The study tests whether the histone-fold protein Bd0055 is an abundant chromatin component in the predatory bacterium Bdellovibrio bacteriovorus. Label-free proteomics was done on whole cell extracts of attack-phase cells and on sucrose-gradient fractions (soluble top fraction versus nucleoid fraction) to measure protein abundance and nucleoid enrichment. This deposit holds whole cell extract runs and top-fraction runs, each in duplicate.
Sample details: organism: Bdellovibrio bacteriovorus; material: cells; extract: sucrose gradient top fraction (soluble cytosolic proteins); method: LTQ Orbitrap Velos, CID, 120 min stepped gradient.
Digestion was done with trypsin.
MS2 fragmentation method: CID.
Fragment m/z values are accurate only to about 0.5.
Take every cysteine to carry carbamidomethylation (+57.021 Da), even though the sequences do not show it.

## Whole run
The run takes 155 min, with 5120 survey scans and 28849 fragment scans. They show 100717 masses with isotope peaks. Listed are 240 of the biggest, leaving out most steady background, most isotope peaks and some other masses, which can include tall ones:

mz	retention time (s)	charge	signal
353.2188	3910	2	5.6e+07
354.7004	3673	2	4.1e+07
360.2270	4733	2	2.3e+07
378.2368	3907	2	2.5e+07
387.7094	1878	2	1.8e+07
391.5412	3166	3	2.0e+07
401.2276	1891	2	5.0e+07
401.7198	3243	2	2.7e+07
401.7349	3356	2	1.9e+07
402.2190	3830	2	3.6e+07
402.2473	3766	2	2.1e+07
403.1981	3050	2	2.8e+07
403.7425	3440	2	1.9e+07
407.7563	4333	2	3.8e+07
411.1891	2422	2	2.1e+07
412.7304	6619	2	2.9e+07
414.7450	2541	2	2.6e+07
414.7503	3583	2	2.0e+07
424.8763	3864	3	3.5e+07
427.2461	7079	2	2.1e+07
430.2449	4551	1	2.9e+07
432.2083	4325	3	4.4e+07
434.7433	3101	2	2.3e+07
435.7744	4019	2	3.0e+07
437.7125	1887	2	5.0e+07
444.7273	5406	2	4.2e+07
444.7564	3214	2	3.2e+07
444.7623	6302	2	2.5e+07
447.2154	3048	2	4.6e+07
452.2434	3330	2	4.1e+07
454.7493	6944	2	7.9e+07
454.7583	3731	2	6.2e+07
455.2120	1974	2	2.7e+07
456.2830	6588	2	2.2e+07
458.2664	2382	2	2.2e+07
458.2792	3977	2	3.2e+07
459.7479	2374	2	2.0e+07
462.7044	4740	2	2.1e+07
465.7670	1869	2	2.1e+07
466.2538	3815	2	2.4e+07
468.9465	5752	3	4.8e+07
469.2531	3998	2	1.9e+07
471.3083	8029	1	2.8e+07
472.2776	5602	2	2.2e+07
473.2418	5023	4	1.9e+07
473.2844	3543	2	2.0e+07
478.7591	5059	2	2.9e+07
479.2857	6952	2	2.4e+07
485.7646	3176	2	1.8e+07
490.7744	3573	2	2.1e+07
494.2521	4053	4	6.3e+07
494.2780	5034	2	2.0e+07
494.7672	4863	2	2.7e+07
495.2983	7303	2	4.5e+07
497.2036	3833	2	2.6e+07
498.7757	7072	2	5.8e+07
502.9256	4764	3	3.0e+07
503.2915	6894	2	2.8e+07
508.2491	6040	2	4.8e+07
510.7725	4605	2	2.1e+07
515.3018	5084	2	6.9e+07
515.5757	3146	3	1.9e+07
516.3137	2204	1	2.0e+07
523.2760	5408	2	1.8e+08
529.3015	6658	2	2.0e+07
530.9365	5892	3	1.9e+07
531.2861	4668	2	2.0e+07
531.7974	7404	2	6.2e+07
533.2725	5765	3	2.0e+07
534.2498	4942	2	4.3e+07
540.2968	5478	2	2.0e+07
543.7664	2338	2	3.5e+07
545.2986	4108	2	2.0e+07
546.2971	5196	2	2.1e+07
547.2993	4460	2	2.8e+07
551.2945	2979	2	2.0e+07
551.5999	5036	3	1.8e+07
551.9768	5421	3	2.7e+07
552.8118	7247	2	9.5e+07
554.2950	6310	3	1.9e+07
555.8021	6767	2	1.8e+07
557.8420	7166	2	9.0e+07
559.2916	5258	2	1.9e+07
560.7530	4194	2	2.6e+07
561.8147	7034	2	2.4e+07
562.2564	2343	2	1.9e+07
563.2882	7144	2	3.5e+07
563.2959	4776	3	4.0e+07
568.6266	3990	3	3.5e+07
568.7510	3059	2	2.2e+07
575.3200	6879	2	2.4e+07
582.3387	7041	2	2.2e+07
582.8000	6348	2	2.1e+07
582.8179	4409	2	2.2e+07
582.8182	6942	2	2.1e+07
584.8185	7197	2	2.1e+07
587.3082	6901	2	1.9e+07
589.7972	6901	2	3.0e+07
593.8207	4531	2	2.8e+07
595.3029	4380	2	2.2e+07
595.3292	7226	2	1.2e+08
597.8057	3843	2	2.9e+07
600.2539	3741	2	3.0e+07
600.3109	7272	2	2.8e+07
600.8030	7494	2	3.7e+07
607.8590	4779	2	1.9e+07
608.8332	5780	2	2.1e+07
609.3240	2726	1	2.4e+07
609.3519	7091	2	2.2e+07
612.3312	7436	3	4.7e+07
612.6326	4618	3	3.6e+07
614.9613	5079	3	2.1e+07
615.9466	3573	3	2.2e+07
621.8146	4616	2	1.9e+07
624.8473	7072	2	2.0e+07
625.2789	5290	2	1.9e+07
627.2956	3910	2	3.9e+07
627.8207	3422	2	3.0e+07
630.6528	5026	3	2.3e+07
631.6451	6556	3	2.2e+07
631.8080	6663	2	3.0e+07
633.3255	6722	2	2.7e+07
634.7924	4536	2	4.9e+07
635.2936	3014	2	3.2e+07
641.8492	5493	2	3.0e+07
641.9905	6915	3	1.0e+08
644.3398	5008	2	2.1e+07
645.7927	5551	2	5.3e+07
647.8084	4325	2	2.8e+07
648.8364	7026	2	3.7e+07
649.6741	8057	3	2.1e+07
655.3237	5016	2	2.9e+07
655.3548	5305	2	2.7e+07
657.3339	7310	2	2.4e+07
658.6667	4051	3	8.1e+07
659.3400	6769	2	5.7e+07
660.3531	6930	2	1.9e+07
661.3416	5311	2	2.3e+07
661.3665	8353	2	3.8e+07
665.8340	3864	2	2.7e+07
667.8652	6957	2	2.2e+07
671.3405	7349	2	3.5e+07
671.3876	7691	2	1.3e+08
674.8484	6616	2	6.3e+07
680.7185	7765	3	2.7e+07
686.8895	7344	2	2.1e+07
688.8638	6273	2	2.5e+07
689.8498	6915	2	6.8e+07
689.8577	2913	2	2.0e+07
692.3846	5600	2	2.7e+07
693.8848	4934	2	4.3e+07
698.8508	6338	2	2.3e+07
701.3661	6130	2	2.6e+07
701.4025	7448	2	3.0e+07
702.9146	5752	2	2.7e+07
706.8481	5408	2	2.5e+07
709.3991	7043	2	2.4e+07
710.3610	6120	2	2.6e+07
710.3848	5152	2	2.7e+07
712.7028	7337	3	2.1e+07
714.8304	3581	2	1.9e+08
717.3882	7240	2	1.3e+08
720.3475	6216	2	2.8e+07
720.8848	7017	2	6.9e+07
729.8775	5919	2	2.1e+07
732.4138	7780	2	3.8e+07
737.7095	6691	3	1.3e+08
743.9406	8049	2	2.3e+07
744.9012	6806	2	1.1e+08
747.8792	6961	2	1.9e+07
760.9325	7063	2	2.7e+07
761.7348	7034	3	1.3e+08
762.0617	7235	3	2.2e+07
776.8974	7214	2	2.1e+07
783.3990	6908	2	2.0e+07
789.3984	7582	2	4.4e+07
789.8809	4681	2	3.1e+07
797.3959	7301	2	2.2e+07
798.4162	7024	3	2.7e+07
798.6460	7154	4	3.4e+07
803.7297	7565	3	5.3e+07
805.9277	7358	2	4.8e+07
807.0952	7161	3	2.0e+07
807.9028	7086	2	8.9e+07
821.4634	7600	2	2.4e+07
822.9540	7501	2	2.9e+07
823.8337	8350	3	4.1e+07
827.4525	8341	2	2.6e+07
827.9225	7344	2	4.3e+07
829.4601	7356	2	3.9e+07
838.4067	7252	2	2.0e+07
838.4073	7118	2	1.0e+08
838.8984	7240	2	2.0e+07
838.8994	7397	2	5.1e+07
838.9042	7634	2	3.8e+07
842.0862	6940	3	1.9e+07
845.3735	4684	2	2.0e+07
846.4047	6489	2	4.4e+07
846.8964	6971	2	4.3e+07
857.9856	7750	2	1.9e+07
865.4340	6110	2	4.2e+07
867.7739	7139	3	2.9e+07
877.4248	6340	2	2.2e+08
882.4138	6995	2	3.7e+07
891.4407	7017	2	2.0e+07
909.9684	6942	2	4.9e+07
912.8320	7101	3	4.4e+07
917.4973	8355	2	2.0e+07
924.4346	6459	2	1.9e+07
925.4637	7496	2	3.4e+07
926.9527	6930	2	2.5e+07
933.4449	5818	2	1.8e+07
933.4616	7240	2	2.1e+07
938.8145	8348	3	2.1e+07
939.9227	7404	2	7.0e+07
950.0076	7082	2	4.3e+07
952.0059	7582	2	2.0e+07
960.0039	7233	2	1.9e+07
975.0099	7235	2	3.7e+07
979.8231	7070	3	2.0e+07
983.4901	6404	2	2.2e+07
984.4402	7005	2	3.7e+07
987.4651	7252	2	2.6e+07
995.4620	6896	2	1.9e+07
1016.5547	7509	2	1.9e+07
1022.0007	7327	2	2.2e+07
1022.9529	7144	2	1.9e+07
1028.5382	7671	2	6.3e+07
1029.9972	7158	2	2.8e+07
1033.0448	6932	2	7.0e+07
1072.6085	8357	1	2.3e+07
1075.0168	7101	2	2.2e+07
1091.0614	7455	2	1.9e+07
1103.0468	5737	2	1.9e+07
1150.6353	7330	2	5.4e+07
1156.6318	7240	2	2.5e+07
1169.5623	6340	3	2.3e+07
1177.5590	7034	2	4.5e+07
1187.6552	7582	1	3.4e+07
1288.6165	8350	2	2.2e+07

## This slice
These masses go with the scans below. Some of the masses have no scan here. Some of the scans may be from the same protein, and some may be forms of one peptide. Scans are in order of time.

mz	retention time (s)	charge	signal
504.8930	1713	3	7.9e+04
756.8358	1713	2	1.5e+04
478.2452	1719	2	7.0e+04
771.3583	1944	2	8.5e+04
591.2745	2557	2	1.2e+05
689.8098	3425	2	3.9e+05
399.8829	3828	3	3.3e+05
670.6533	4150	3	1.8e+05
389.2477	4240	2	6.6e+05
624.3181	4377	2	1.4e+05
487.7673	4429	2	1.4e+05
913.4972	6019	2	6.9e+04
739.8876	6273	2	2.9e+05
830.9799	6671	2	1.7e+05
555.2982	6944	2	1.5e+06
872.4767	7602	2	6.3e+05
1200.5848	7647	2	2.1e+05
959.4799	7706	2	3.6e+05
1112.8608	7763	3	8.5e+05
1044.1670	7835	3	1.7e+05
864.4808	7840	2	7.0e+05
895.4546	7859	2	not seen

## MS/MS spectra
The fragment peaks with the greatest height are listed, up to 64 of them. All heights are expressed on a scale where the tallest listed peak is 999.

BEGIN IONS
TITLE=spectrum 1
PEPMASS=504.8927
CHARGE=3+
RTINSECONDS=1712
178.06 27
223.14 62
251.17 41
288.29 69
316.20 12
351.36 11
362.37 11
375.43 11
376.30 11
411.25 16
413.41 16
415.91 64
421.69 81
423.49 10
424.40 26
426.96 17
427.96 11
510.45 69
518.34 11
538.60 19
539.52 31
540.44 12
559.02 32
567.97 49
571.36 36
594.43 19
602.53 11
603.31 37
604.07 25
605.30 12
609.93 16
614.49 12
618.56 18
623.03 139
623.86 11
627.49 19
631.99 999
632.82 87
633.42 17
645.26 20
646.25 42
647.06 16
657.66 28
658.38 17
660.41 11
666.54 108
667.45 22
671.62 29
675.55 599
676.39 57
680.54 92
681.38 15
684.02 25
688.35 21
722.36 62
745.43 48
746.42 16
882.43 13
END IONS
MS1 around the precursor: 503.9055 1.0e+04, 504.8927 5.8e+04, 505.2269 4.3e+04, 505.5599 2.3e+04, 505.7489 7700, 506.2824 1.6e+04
Fragment assignments: 688.35 y6, 745.43 y7, 510.45 y9^2, 567.97 y10^2, 631.99 y12^2, 421.69 y12^3, 675.55 y13^2, 251.17 b2, 684.02 b13^2, 623.03 y12-18^2, 666.54 y13-18^2, 223.14 a2, 746.42 y7 iso1
Interpretation: YSGADHHGGPCNIK (confidence 0.99)
From: Putative hemagglutinin/hemolysin-related protein (Bd0688, Q6MQ00)

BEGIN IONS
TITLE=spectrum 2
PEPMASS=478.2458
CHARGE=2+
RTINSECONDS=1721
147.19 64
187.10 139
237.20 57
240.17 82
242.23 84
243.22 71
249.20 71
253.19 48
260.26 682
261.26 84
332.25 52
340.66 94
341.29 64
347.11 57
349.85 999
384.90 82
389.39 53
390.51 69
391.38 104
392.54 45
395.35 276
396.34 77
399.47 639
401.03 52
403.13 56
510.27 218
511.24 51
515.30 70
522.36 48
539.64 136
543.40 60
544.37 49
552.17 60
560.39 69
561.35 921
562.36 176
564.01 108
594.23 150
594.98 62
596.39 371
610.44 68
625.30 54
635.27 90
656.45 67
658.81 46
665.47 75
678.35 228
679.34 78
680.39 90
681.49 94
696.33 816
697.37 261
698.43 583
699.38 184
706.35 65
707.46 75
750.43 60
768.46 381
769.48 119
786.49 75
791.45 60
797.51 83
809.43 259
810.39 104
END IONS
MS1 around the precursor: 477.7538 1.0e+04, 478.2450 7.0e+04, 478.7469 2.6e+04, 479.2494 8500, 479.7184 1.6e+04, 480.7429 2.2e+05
Fragment assignments: 147.19 y1, 260.26 y2, 389.39 y3, 561.35 y5, 698.43 y6, 349.85 y6^2, 797.51 y7, 399.47 y7^2, 395.35 b4, 510.27 b5, 696.33 b7, 809.43 b8, 242.23 y2-18, 543.40 y5-18, 680.39 y6-18, 240.17 b3-18, 678.35 b7-18, 791.45 b8-18, 396.34 b4 iso1, 511.24 b5 iso1, 562.36 y5 iso1, 697.37 b7 iso1, 699.38 y6 iso1, 810.39 b8 iso1
Interpretation: ASVHN[+0.9840]GELK (confidence 0.98)
From: Putative hemagglutinin/hemolysin-related protein (Bd0688, Q6MQ00)

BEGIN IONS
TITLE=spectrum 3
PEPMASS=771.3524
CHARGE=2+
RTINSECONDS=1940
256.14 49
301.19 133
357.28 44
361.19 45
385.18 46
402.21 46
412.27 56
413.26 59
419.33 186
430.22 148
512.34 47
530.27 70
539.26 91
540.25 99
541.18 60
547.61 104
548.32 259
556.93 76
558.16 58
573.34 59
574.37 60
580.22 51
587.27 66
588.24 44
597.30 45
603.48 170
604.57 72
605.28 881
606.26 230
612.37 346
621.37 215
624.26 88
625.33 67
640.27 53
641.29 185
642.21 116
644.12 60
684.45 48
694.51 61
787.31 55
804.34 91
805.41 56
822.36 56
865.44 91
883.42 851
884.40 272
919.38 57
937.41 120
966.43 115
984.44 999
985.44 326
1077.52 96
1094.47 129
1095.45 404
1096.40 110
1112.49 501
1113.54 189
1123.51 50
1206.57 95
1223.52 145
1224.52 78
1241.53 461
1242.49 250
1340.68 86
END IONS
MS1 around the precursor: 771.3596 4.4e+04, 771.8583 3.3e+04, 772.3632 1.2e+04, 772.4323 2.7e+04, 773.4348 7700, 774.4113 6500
Fragment assignments: no assignments
Interpretation: no peptide assigned

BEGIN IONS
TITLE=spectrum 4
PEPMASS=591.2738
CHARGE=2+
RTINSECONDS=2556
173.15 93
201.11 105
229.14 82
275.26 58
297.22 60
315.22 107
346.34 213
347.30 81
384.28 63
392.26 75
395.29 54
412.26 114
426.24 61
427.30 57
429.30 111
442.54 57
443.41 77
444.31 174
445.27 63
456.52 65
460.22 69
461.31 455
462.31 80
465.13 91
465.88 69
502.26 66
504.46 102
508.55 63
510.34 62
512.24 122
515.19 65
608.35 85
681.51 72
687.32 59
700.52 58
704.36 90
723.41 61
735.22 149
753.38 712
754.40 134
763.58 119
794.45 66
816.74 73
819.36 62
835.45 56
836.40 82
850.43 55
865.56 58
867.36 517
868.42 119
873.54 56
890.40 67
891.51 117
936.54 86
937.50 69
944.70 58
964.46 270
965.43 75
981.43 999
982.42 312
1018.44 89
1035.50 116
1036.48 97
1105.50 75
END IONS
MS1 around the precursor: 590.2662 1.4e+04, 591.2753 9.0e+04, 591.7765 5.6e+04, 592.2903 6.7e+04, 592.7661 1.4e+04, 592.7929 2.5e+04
Fragment assignments: 275.26 y2, 346.34 y3, 461.31 y4, 753.38 y6, 867.36 y7, 981.43 y8, 201.11 b2, 315.22 b3, 429.30 b4, 836.40 b7, 1035.50 b9, 444.31 y4-17, 850.43 y7-17, 964.46 y8-17, 297.22 b3-18, 412.26 b4-17, 704.36 b6-17, 819.36 b7-17, 890.40 b8-17, 1018.44 b9-17, 173.15 a2, 445.27 y4-17 iso1, 462.31 y4 iso1, 754.40 y6 iso1, 868.42 y7 iso1, 965.43 y8-17 iso1, 982.42 y8 iso1, 1036.48 b9 iso1
Interpretation: SLNNYEDAQK (confidence 0.99)
From: Putative hemagglutinin/hemolysin-related protein (Bd0688, Q6MQ00)

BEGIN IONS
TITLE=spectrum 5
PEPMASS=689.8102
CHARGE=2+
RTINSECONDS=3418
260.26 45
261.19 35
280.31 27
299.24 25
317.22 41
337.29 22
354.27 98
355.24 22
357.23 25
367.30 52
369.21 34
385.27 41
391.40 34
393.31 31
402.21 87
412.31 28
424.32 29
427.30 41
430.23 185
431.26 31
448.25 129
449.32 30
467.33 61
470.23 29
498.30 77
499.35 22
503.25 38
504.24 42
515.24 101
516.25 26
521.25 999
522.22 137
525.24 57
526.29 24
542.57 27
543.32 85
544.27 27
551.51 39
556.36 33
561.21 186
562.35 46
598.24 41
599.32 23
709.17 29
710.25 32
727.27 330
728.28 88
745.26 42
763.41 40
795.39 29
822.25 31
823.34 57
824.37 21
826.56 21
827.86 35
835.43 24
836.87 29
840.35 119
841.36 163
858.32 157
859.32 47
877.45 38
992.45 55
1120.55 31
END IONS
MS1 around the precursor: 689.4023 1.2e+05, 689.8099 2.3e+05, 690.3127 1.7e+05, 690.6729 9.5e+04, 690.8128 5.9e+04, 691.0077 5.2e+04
Fragment assignments: 424.32 y3, 521.25 y4, 763.41 y6, 877.45 y7, 992.45 y8, 1120.55 y9, 561.21 y9^2, 745.26 b6, 858.32 b7, 503.25 y4-18, 504.24 y4-17, 430.23 y7-18^2, 369.21 b3-18, 598.24 b5-18, 727.27 b6-18, 840.35 b7-18, 841.36 b7-17, 522.22 y4 iso1
Interpretation: EEQDNELPYNK (confidence 0.99)
From: S1/P1 Nuclease (Bd0441, Q6MQM4)

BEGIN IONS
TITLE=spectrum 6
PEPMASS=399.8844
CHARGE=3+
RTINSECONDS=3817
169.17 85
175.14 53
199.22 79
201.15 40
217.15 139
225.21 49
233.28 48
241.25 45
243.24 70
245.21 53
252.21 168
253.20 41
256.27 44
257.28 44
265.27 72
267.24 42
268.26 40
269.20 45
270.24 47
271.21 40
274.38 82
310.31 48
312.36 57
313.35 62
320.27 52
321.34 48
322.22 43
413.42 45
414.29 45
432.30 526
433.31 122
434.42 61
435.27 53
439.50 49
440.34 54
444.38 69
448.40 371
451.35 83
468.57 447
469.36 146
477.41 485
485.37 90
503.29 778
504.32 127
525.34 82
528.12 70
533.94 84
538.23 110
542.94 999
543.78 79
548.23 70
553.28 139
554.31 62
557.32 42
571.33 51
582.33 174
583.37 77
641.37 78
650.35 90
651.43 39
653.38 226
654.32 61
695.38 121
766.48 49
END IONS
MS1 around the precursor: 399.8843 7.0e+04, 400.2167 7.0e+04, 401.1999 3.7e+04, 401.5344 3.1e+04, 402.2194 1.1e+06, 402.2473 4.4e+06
Fragment assignments: 175.14 y1, 432.30 y3, 503.29 y4, 252.21 y4^2, 650.35 y5, 542.94 y9^2, 201.15 b2, 451.35 b4, 695.38 b6, 766.48 b7, 448.40 b8^2, 485.37 y4-18, 533.94 y9-18^2, 310.31 a3, 504.32 y4 iso1, 651.43 y5 iso1
Interpretation: LSHLPFAEQR (confidence 0.99)
From: Methyltransferase (Bd1029, Q6MP37)

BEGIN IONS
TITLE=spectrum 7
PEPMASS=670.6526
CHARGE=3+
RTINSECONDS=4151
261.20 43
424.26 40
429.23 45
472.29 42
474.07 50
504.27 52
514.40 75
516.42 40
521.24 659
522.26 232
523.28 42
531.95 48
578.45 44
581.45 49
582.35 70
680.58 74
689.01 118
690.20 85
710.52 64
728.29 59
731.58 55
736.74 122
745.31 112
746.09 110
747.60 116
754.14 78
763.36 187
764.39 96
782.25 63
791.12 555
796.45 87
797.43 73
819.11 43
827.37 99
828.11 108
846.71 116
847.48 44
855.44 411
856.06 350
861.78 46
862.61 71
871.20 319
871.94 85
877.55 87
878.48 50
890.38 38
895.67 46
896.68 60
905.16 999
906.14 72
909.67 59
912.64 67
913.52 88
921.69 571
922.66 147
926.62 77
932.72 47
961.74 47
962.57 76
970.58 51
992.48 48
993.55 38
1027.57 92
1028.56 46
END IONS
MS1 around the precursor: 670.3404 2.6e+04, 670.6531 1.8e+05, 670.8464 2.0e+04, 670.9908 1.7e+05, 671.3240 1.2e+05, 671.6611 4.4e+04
Relative to scan 5, the neutral mass is about 631.33 Da heavier. Recurring here: that scan's y3, y4, y6, y7 and y8.
Fragment assignments: 424.26 y3, 521.24 y4, 763.36 y6, 877.55 y7, 992.48 y8, 827.37 y13^2, 871.20 y14^2, 921.69 y15^2, 890.38 b8, 689.01 b12^2, 736.74 b13-18^2 or b13-17^2, 522.26 y4 iso1, 764.39 y6 iso1, 878.48 y7 iso1, 993.55 y8 iso1
Interpretation: APTSFKEEQDNELPYNK (confidence 0.99)
From: S1/P1 Nuclease (Bd0441, Q6MQM4)

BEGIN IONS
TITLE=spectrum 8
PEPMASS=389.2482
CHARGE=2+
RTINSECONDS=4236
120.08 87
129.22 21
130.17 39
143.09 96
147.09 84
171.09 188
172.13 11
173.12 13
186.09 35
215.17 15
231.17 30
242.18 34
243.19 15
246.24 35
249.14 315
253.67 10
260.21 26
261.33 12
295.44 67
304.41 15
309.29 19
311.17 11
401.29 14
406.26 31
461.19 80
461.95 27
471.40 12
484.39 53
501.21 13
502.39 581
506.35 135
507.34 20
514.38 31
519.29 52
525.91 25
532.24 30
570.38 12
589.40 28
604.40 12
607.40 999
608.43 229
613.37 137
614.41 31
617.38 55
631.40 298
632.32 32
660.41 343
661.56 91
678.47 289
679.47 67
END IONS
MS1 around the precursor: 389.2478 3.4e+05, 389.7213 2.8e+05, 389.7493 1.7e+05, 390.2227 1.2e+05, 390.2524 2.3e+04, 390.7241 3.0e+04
Fragment assignments: 147.09 y1, 246.24 y2, 506.35 y4, 607.40 y5, 678.47 y6, 171.09 b2, 532.24 b5, 631.40 b6, 130.17 y1-17, 589.40 y5-18, 514.38 b5-18, 613.37 b6-18, 143.09 a2, 120.08 imm. F, 507.34 y4 iso1, 608.43 y5 iso1, 614.41 b6-18 iso1, 632.32 b6 iso1, 679.47 y6 iso1
Interpretation: VATFLVK (confidence 0.99)
From: S1/P1 Nuclease (Bd0441, Q6MQM4)

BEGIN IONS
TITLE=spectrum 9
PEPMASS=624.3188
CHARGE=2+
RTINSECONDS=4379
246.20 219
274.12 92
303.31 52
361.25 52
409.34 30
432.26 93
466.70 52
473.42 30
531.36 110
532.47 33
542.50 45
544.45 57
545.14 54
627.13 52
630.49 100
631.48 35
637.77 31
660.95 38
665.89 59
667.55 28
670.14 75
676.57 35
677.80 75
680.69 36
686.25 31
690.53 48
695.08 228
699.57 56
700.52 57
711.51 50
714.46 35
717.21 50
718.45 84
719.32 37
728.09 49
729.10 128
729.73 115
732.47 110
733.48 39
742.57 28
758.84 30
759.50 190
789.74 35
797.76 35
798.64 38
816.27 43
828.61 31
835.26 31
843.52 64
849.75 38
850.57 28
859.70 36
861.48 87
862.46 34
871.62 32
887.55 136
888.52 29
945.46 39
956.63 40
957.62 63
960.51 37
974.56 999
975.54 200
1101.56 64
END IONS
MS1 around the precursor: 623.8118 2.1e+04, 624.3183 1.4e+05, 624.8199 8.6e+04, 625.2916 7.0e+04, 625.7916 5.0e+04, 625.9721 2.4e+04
Fragment assignments: 303.31 y3, 432.26 y4, 531.36 y5, 630.49 y6, 759.50 y7, 887.55 y8, 974.56 y9, 274.12 b2, 361.25 b3, 945.46 b8, 1101.56 b10, 956.63 y9-18, 957.62 y9-17, 246.20 y2 or a2, 532.47 y5 iso1, 631.48 y6 iso1, 888.52 y8 iso1, 975.54 y9 iso1
Interpretation: CISQEVVEGVK (confidence 0.99)
From: Methyltransferase (Bd1029, Q6MP37)

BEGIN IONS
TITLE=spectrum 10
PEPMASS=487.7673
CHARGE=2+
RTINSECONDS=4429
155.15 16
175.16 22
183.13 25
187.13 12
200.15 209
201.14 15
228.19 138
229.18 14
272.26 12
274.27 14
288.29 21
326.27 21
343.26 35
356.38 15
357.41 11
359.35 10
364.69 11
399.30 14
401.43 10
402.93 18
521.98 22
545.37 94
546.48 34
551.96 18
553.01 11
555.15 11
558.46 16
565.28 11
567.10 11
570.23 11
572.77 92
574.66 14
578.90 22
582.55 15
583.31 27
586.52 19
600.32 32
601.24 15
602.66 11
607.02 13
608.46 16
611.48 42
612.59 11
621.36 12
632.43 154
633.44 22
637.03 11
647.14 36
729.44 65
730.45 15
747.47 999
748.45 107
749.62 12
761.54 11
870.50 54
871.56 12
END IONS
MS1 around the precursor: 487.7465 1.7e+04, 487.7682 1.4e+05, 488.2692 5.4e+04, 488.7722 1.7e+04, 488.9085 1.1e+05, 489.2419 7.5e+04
Fragment assignments: 175.16 y1, 288.29 y2, 545.37 y5, 632.43 y6, 747.47 y7, 228.19 b2, 343.26 b3, 600.32 b6, 729.44 y7-18, 326.27 b3-17, 583.31 b6-17, 200.15 a2, 546.48 y5 iso1, 601.24 b6 iso1, 633.44 y6 iso1, 748.45 y7 iso1
Interpretation: NIDSGLSIR (confidence 0.99)
From: Uncharacterized protein (Bd2223, Q6ML03)

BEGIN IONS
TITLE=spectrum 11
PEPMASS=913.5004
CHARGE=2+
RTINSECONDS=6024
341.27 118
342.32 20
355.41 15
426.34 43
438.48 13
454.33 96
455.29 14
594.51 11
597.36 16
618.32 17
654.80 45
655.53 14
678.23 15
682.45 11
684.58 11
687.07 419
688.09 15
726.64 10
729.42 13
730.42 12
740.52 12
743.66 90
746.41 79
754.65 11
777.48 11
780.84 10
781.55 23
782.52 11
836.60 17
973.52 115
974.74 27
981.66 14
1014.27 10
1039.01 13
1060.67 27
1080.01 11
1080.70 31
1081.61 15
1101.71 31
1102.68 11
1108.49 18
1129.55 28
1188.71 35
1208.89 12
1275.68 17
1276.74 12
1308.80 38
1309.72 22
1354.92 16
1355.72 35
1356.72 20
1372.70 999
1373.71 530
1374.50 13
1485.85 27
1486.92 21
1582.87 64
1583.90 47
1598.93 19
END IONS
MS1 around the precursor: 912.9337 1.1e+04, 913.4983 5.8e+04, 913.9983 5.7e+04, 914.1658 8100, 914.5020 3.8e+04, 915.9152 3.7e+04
Fragment assignments: 618.32 y5, 746.41 y6, 973.52 y9, 1101.71 y10, 1188.71 y11, 1372.70 y13, 687.07 y13^2, 1485.85 y14, 743.66 y14^2, 341.27 b3, 454.33 b4, 1080.70 b11, 1582.87 b15, 426.34 a4, 455.29 b4 iso1, 1081.61 b11 iso1, 1102.68 y10 iso1, 1373.71 y13 iso1, 1486.92 y14 iso1, 1583.90 b15 iso1
Interpretation: VQLIPSSQGAVQM[+15.9949]NLPK (confidence 0.99)
From: Putative hemagglutinin/hemolysin-related protein (Bd0688, Q6MQ00)

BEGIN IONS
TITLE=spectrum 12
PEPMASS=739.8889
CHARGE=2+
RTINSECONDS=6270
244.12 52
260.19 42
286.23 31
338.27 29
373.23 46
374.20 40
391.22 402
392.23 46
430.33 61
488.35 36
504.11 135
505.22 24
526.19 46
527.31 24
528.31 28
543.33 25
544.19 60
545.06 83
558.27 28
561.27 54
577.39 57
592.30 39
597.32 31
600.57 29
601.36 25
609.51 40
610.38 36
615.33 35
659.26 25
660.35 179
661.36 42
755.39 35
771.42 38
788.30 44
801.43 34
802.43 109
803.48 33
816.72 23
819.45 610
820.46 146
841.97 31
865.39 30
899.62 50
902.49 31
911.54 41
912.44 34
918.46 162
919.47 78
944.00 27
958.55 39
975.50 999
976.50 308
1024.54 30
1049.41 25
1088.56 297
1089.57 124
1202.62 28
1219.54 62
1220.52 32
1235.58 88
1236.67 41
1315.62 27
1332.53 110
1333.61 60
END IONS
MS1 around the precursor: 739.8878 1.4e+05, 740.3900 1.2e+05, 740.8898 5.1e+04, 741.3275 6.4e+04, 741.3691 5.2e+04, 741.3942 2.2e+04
Fragment assignments: 260.19 y2, 373.23 y3, 430.33 y4, 577.39 y5, 819.45 y7, 918.46 y8, 975.50 y9, 488.35 y9^2, 1088.56 y10, 545.06 y10^2, 1235.58 y11, 244.12 b2, 391.22 b3, 504.11 b4, 561.27 b5, 660.35 b6, 788.30 b7, 902.49 b8, 1049.41 b9, 1219.54 b11, 1332.53 b12, 801.43 y7-18, 802.43 y7-17, 958.55 y9-17, 543.33 b5-18, 544.19 b5-17, 771.42 b7-17, 1202.62 b11-17, 1315.62 b12-17, 392.23 b3 iso1, 505.22 b4 iso1, 661.36 b6 iso1, 803.48 y7-17 iso1, 820.46 y7 iso1, 919.47 y8 iso1, 976.50 y9 iso1, 1089.57 y10 iso1, 1220.52 b11 iso1, 1236.67 y11 iso1, 1333.61 b12 iso1
Interpretation: NEFLGVQNM[+15.9949]GLIK (confidence 0.99)
From: Uncharacterized protein (Bd2223, Q6ML03)

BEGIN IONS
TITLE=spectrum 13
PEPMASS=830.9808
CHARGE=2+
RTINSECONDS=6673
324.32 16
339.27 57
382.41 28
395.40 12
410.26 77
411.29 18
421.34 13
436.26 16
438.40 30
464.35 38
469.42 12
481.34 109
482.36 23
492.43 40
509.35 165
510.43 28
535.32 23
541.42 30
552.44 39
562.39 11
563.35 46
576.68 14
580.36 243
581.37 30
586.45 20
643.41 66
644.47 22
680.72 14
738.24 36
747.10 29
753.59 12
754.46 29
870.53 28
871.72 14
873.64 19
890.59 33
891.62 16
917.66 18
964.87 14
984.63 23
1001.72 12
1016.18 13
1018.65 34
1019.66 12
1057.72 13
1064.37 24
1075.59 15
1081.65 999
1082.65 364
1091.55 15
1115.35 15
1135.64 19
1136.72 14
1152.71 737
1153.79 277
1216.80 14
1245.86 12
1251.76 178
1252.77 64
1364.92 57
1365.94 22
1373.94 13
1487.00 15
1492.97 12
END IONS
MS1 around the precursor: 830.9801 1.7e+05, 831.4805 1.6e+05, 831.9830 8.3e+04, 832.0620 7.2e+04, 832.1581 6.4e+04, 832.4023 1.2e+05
Fragment assignments: 586.45 y5, 643.41 y6, 870.53 y8, 984.63 y9, 1081.65 y10, 541.42 y10^2, 1152.71 y11, 1251.76 y12, 1364.92 y13, 747.10 y14^2, 410.26 b4, 509.35 b5, 580.36 b6, 890.59 b9, 1018.65 b10, 1075.59 b11, 754.46 y7-17, 492.43 b5-17, 563.35 b6-17, 382.41 a4, 481.34 a5, 552.44 a6, 411.29 b4 iso1, 510.43 b5 iso1, 581.37 b6 iso1, 644.47 y6 iso1, 871.72 y8 iso1, 891.62 b9 iso1, 1019.66 b10 iso1, 1082.65 y10 iso1, 1153.79 y11 iso1, 1252.77 y12 iso1, 1365.94 y13 iso1
Interpretation: APQLVAPNVQGGLQLR (confidence 0.99)
From: Putative hemagglutinin/hemolysin-related protein (Bd0688, Q6MQ00)

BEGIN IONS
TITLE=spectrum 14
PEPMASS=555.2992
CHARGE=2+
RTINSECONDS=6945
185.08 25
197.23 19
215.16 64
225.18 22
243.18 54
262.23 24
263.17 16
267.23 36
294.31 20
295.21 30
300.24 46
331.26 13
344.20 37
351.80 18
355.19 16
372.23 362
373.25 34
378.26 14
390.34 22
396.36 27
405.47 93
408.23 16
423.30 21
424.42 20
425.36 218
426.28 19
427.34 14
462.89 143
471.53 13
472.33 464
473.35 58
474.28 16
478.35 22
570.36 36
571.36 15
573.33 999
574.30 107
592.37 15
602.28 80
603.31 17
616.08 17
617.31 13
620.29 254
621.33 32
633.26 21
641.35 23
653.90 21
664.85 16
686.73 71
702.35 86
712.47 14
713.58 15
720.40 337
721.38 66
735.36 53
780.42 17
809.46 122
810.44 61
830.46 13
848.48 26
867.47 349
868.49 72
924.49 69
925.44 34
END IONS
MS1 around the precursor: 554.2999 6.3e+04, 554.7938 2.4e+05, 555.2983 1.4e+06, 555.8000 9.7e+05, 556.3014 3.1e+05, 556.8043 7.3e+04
Fragment assignments: 262.23 y2, 472.33 y4, 573.33 y5, 720.40 y6, 867.47 y7, 243.18 b2, 390.34 b3, 735.36 b6, 848.48 b7, 702.35 y6-18, 425.36 y7-18^2, 225.18 b2-18, 372.23 b3-18, 620.29 b5-18, 215.16 a2, 373.25 b3-18 iso1, 473.35 y4 iso1, 574.30 y5 iso1, 621.33 b5-18 iso1, 721.38 y6 iso1, 868.49 y7 iso1
Interpretation: EIFFTPLDK (confidence 0.99)
From: Uncharacterized protein (Bd2223, Q6ML03)

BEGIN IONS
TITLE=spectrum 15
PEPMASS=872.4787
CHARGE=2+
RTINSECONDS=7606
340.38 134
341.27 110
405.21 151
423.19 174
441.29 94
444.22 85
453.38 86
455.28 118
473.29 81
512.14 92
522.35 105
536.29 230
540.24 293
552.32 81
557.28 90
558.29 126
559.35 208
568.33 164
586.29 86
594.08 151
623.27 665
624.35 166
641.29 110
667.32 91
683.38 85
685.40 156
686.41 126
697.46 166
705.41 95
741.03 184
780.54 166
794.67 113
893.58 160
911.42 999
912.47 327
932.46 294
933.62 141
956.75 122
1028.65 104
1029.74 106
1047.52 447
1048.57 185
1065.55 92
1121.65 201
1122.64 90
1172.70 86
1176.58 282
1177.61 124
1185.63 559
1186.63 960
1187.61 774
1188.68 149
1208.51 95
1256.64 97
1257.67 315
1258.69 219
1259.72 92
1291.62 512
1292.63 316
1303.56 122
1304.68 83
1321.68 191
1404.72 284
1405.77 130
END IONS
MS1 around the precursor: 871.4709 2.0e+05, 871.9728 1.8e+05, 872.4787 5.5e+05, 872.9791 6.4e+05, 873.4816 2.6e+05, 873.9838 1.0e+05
Fragment assignments: 423.19 y3, 536.29 y4, 623.27 y5, 932.46 y8, 1047.52 y9, 1176.58 y10, 1291.62 y11, 1404.72 y12, 340.38 b3, 453.38 b4, 568.33 b5, 697.46 b6, 911.42 b8, 1121.65 b10, 1321.68 b12, 405.21 y3-18, 893.58 b8-18, 624.35 y5 iso1, 912.47 b8 iso1, 933.62 y8 iso1, 1048.57 y9 iso1, 1122.64 b10 iso1, 1177.61 y10 iso1, 1292.63 y11 iso1, 1405.77 y12 iso1
Interpretation: ILLLDEDVPLSIEM[+15.9949]K (confidence 0.99)
From: Uncharacterized protein (Bd2223, Q6ML03)

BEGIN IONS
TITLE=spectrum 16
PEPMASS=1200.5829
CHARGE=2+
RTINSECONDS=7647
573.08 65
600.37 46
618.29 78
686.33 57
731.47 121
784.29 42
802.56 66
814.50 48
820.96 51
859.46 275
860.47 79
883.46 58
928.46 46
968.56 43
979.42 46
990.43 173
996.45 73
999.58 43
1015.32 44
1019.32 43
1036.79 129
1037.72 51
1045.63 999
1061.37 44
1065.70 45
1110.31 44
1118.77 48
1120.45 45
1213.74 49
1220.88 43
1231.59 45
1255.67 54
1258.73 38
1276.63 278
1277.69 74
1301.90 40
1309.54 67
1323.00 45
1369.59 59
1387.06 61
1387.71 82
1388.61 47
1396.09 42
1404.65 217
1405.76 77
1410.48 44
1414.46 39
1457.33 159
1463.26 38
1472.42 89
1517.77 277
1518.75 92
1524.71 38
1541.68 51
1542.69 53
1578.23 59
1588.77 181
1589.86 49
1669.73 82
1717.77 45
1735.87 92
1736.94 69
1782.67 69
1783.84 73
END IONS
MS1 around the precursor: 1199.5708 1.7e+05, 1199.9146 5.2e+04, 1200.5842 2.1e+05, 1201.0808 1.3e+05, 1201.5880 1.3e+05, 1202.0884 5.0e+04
Fragment assignments: 618.29 y5, 731.47 y6, 859.46 y8, 990.43 y9, 1276.63 y12, 1404.65 y13, 1517.77 y14, 1588.77 y15, 1735.87 y16, 1045.63 y19^2, 883.46 b7, 996.45 b8, 1309.54 b11, 1541.68 b13, 1669.73 b15, 600.37 y5-18, 1387.71 y13-17, 1717.77 y16-18, 979.42 b8-17, 1524.71 b13-17, 968.56 a8, 860.47 y8 iso1, 1277.69 y12 iso1, 1388.61 y13-17 iso1, 1405.76 y13 iso1, 1518.75 y14 iso1, 1542.69 b13 iso1, 1589.86 y15 iso1, 1736.94 y16 iso1
Interpretation: FYPEQFALQNATMGAIEQVDK (confidence 0.99)
From: Putative hemagglutinin/hemolysin-related protein (Bd0688, Q6MQ00)

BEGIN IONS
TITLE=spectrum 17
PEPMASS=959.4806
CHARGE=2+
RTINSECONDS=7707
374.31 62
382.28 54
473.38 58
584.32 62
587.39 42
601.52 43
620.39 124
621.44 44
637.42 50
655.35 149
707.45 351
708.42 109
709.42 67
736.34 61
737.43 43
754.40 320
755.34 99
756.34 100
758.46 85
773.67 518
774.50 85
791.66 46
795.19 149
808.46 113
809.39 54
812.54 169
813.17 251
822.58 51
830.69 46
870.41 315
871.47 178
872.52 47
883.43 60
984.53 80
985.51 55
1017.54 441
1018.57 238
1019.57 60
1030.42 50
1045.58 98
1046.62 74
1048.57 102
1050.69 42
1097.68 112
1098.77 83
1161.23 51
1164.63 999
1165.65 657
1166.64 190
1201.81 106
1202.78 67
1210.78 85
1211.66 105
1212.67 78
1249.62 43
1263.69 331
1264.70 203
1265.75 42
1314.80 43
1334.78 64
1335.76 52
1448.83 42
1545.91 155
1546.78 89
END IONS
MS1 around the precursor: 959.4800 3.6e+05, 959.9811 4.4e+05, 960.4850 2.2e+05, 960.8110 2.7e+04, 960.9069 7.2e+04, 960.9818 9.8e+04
Fragment assignments: 374.31 y3, 473.38 y4, 620.39 y5, 707.45 y6, 870.41 y7, 1017.54 y8, 1164.63 y9, 1263.69 y10, 1334.78 y11, 1448.83 y12, 1545.91 y13, 773.67 y13^2, 584.32 b6, 655.35 b7, 754.40 b8, 1048.57 b10, 1211.66 b11, 637.42 b7-18, 736.34 b8-18, 883.43 b9-18, 1030.42 b10-18, 621.44 y5 iso1, 708.42 y6 iso1, 755.34 b8 iso1, 871.47 y7 iso1, 1018.57 y8 iso1, 1165.65 y9 iso1, 1212.67 b11 iso1, 1264.70 y10 iso1, 1335.76 y11 iso1, 1546.78 y13 iso1
Interpretation: VASDPNAVFFYSFVQAR (confidence 0.99)
From: Methyltransferase (Bd1029, Q6MP37)

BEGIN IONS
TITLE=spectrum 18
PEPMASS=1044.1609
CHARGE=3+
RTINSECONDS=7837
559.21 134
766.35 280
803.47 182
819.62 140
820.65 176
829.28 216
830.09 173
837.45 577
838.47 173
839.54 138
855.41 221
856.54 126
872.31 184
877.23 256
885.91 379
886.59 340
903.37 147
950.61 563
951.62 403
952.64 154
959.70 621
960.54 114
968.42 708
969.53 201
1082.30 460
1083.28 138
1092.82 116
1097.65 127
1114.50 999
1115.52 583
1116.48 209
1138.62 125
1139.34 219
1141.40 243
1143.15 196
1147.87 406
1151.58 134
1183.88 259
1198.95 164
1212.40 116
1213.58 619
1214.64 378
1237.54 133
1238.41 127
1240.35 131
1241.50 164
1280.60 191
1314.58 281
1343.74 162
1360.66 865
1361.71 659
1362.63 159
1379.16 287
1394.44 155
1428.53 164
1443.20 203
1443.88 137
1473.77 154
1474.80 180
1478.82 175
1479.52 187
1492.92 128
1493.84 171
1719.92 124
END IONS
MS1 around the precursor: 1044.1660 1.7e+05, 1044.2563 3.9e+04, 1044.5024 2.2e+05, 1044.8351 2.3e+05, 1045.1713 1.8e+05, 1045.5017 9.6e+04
Fragment assignments: 766.35 y6, 837.45 y7, 1114.50 y9, 1213.58 y10, 1360.66 y11, 1473.77 y12, 1719.92 y14, 1082.30 y18^2, 855.41 b7, 968.42 b8, 829.28 b14^2, 885.91 b15^2, 959.70 b16^2, 1147.87 b19^2, 1314.58 b22^2, 1492.92 b25^2, 1138.62 y19^2 or b19-18^2, 838.47 y7 iso1, 856.54 b7 iso1, 969.53 b8 iso1, 1115.52 y9 iso1, 1214.64 y10 iso1, 1361.71 y11 iso1
Interpretation: ETPNRQELPAQFDMIFVNYADFEVEK (confidence 0.99)
From: Uncharacterized protein (Bd2223, Q6ML03)

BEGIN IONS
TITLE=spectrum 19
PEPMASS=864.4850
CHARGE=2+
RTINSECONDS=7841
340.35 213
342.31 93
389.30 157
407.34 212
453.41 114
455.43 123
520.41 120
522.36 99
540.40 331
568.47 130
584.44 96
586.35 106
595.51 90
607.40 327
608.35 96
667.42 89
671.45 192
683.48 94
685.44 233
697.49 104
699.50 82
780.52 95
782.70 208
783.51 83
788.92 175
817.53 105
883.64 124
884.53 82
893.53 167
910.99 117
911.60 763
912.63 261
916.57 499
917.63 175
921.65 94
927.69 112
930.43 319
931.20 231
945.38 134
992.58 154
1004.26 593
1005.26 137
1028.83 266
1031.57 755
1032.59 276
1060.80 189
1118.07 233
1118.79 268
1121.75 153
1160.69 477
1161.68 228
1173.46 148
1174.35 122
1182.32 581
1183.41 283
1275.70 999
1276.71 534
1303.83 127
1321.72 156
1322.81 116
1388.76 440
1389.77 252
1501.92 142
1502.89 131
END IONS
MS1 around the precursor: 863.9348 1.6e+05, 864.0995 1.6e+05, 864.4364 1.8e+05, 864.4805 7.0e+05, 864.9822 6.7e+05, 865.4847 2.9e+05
Against scan 15, this peptide measures about 15.99 Da lighter. Recurring here: scan 15's b3, b4, b5, b6, b8, b10 and b12. Shifted by that mass: scan 15's y3 to 407.34, y4 to 520.41, y5 to 607.40, y8 to 916.57, y9 to 1031.57.
Fragment assignments: 407.34 y3, 520.41 y4, 607.40 y5, 817.53 y7, 916.57 y8, 1031.57 y9, 1160.69 y10, 1275.70 y11, 1388.76 y12, 1501.92 y13, 340.35 b3, 453.41 b4, 568.47 b5, 697.49 b6, 911.60 b8, 1121.75 b10, 1321.72 b12, 389.30 y3-18, 893.53 b8-18, 1303.83 b12-18, 540.40 a5, 883.64 a8, 608.35 y5 iso1, 912.63 b8 iso1, 917.63 y8 iso1, 1032.59 y9 iso1, 1161.68 y10 iso1, 1276.71 y11 iso1, 1322.81 b12 iso1, 1389.77 y12 iso1, 1502.89 y13 iso1
Interpretation: ILLLDEDVPLSIEMK (confidence 0.99)
From: Uncharacterized protein (Bd2223, Q6ML03)

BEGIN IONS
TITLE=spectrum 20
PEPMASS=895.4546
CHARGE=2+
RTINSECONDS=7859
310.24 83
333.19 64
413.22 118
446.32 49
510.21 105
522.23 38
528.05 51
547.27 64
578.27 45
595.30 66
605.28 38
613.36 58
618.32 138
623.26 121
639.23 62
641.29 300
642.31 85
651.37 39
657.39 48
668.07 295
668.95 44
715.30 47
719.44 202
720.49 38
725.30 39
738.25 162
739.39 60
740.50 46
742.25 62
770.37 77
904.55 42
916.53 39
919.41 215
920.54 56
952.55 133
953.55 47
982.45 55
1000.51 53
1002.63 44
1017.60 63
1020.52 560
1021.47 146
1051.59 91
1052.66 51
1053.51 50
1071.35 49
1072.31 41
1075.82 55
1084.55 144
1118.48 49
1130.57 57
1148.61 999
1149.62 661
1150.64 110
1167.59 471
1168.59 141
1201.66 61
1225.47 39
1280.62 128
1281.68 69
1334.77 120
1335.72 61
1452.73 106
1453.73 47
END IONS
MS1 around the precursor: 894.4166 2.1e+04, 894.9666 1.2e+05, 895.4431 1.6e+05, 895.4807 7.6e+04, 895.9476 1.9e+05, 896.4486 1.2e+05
Fragment assignments: no assignments
Interpretation: unknown

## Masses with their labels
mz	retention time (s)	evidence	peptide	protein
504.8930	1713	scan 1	YSGADHHGGPCNIK	Putative hemagglutinin/hemolysin-related protein (Q6MQ00)
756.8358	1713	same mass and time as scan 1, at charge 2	YSGADHHGGPCNIK	Putative hemagglutinin/hemolysin-related protein (Q6MQ00)
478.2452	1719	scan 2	ASVHN[+0.9840]GELK	Putative hemagglutinin/hemolysin-related protein (Q6MQ00)
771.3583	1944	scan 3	unknown	-
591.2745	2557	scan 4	SLNNYEDAQK	Putative hemagglutinin/hemolysin-related protein (Q6MQ00)
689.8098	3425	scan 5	EEQDNELPYNK	S1/P1 Nuclease (Q6MQM4)
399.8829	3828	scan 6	LSHLPFAEQR	Methyltransferase (Q6MP37)
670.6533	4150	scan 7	APTSFKEEQDNELPYNK	S1/P1 Nuclease (Q6MQM4)
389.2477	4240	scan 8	VATFLVK	S1/P1 Nuclease (Q6MQM4)
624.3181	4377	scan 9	CISQEVVEGVK	Methyltransferase (Q6MP37)
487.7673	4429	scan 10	NIDSGLSIR	Uncharacterized protein (Q6ML03)
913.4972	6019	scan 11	VQLIPSSQGAVQM[+15.9949]NLPK	Putative hemagglutinin/hemolysin-related protein (Q6MQ00)
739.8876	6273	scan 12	NEFLGVQNM[+15.9949]GLIK	Uncharacterized protein (Q6ML03)
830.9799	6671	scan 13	APQLVAPNVQGGLQLR	Putative hemagglutinin/hemolysin-related protein (Q6MQ00)
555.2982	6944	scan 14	EIFFTPLDK	Uncharacterized protein (Q6ML03)
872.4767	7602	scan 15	ILLLDEDVPLSIEM[+15.9949]K	Uncharacterized protein (Q6ML03)
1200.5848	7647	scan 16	FYPEQFALQNATMGAIEQVDK	Putative hemagglutinin/hemolysin-related protein (Q6MQ00)
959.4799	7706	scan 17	VASDPNAVFFYSFVQAR	Methyltransferase (Q6MP37)
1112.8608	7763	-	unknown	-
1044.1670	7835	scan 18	ETPNRQELPAQFDMIFVNYADFEVEK	Uncharacterized protein (Q6ML03)
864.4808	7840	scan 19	ILLLDEDVPLSIEMK	Uncharacterized protein (Q6ML03)
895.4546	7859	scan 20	unknown	-

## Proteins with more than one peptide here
- Scans 1, 2, 4, 11, 13 and 16: 6 peptides of Putative hemagglutinin/hemolysin-related protein (Bd0688, Q6MQ00). These scans cover residues 27-35, 66-86, 91-107, 404-417, 694-709 and 845-854 of its 1067 residues.
- Scans 5, 7 and 8: 3 peptides of S1/P1 Nuclease (Bd0441, Q6MQM4). These scans cover residues 30-36 and 149-165 of its 356 residues.
- Scans 6, 9 and 17: 3 peptides of Methyltransferase (Bd1029, Q6MP37). These scans cover residues 81-90, 235-245 and 251-267 of its 270 residues.
- Scans 10, 12, 14, 15, 18 and 19: 5 peptides of Uncharacterized protein (Bd2223, Q6ML03). These scans cover residues 23-31, 84-96, 279-293, 322-347 and 397-405 of its 529 residues.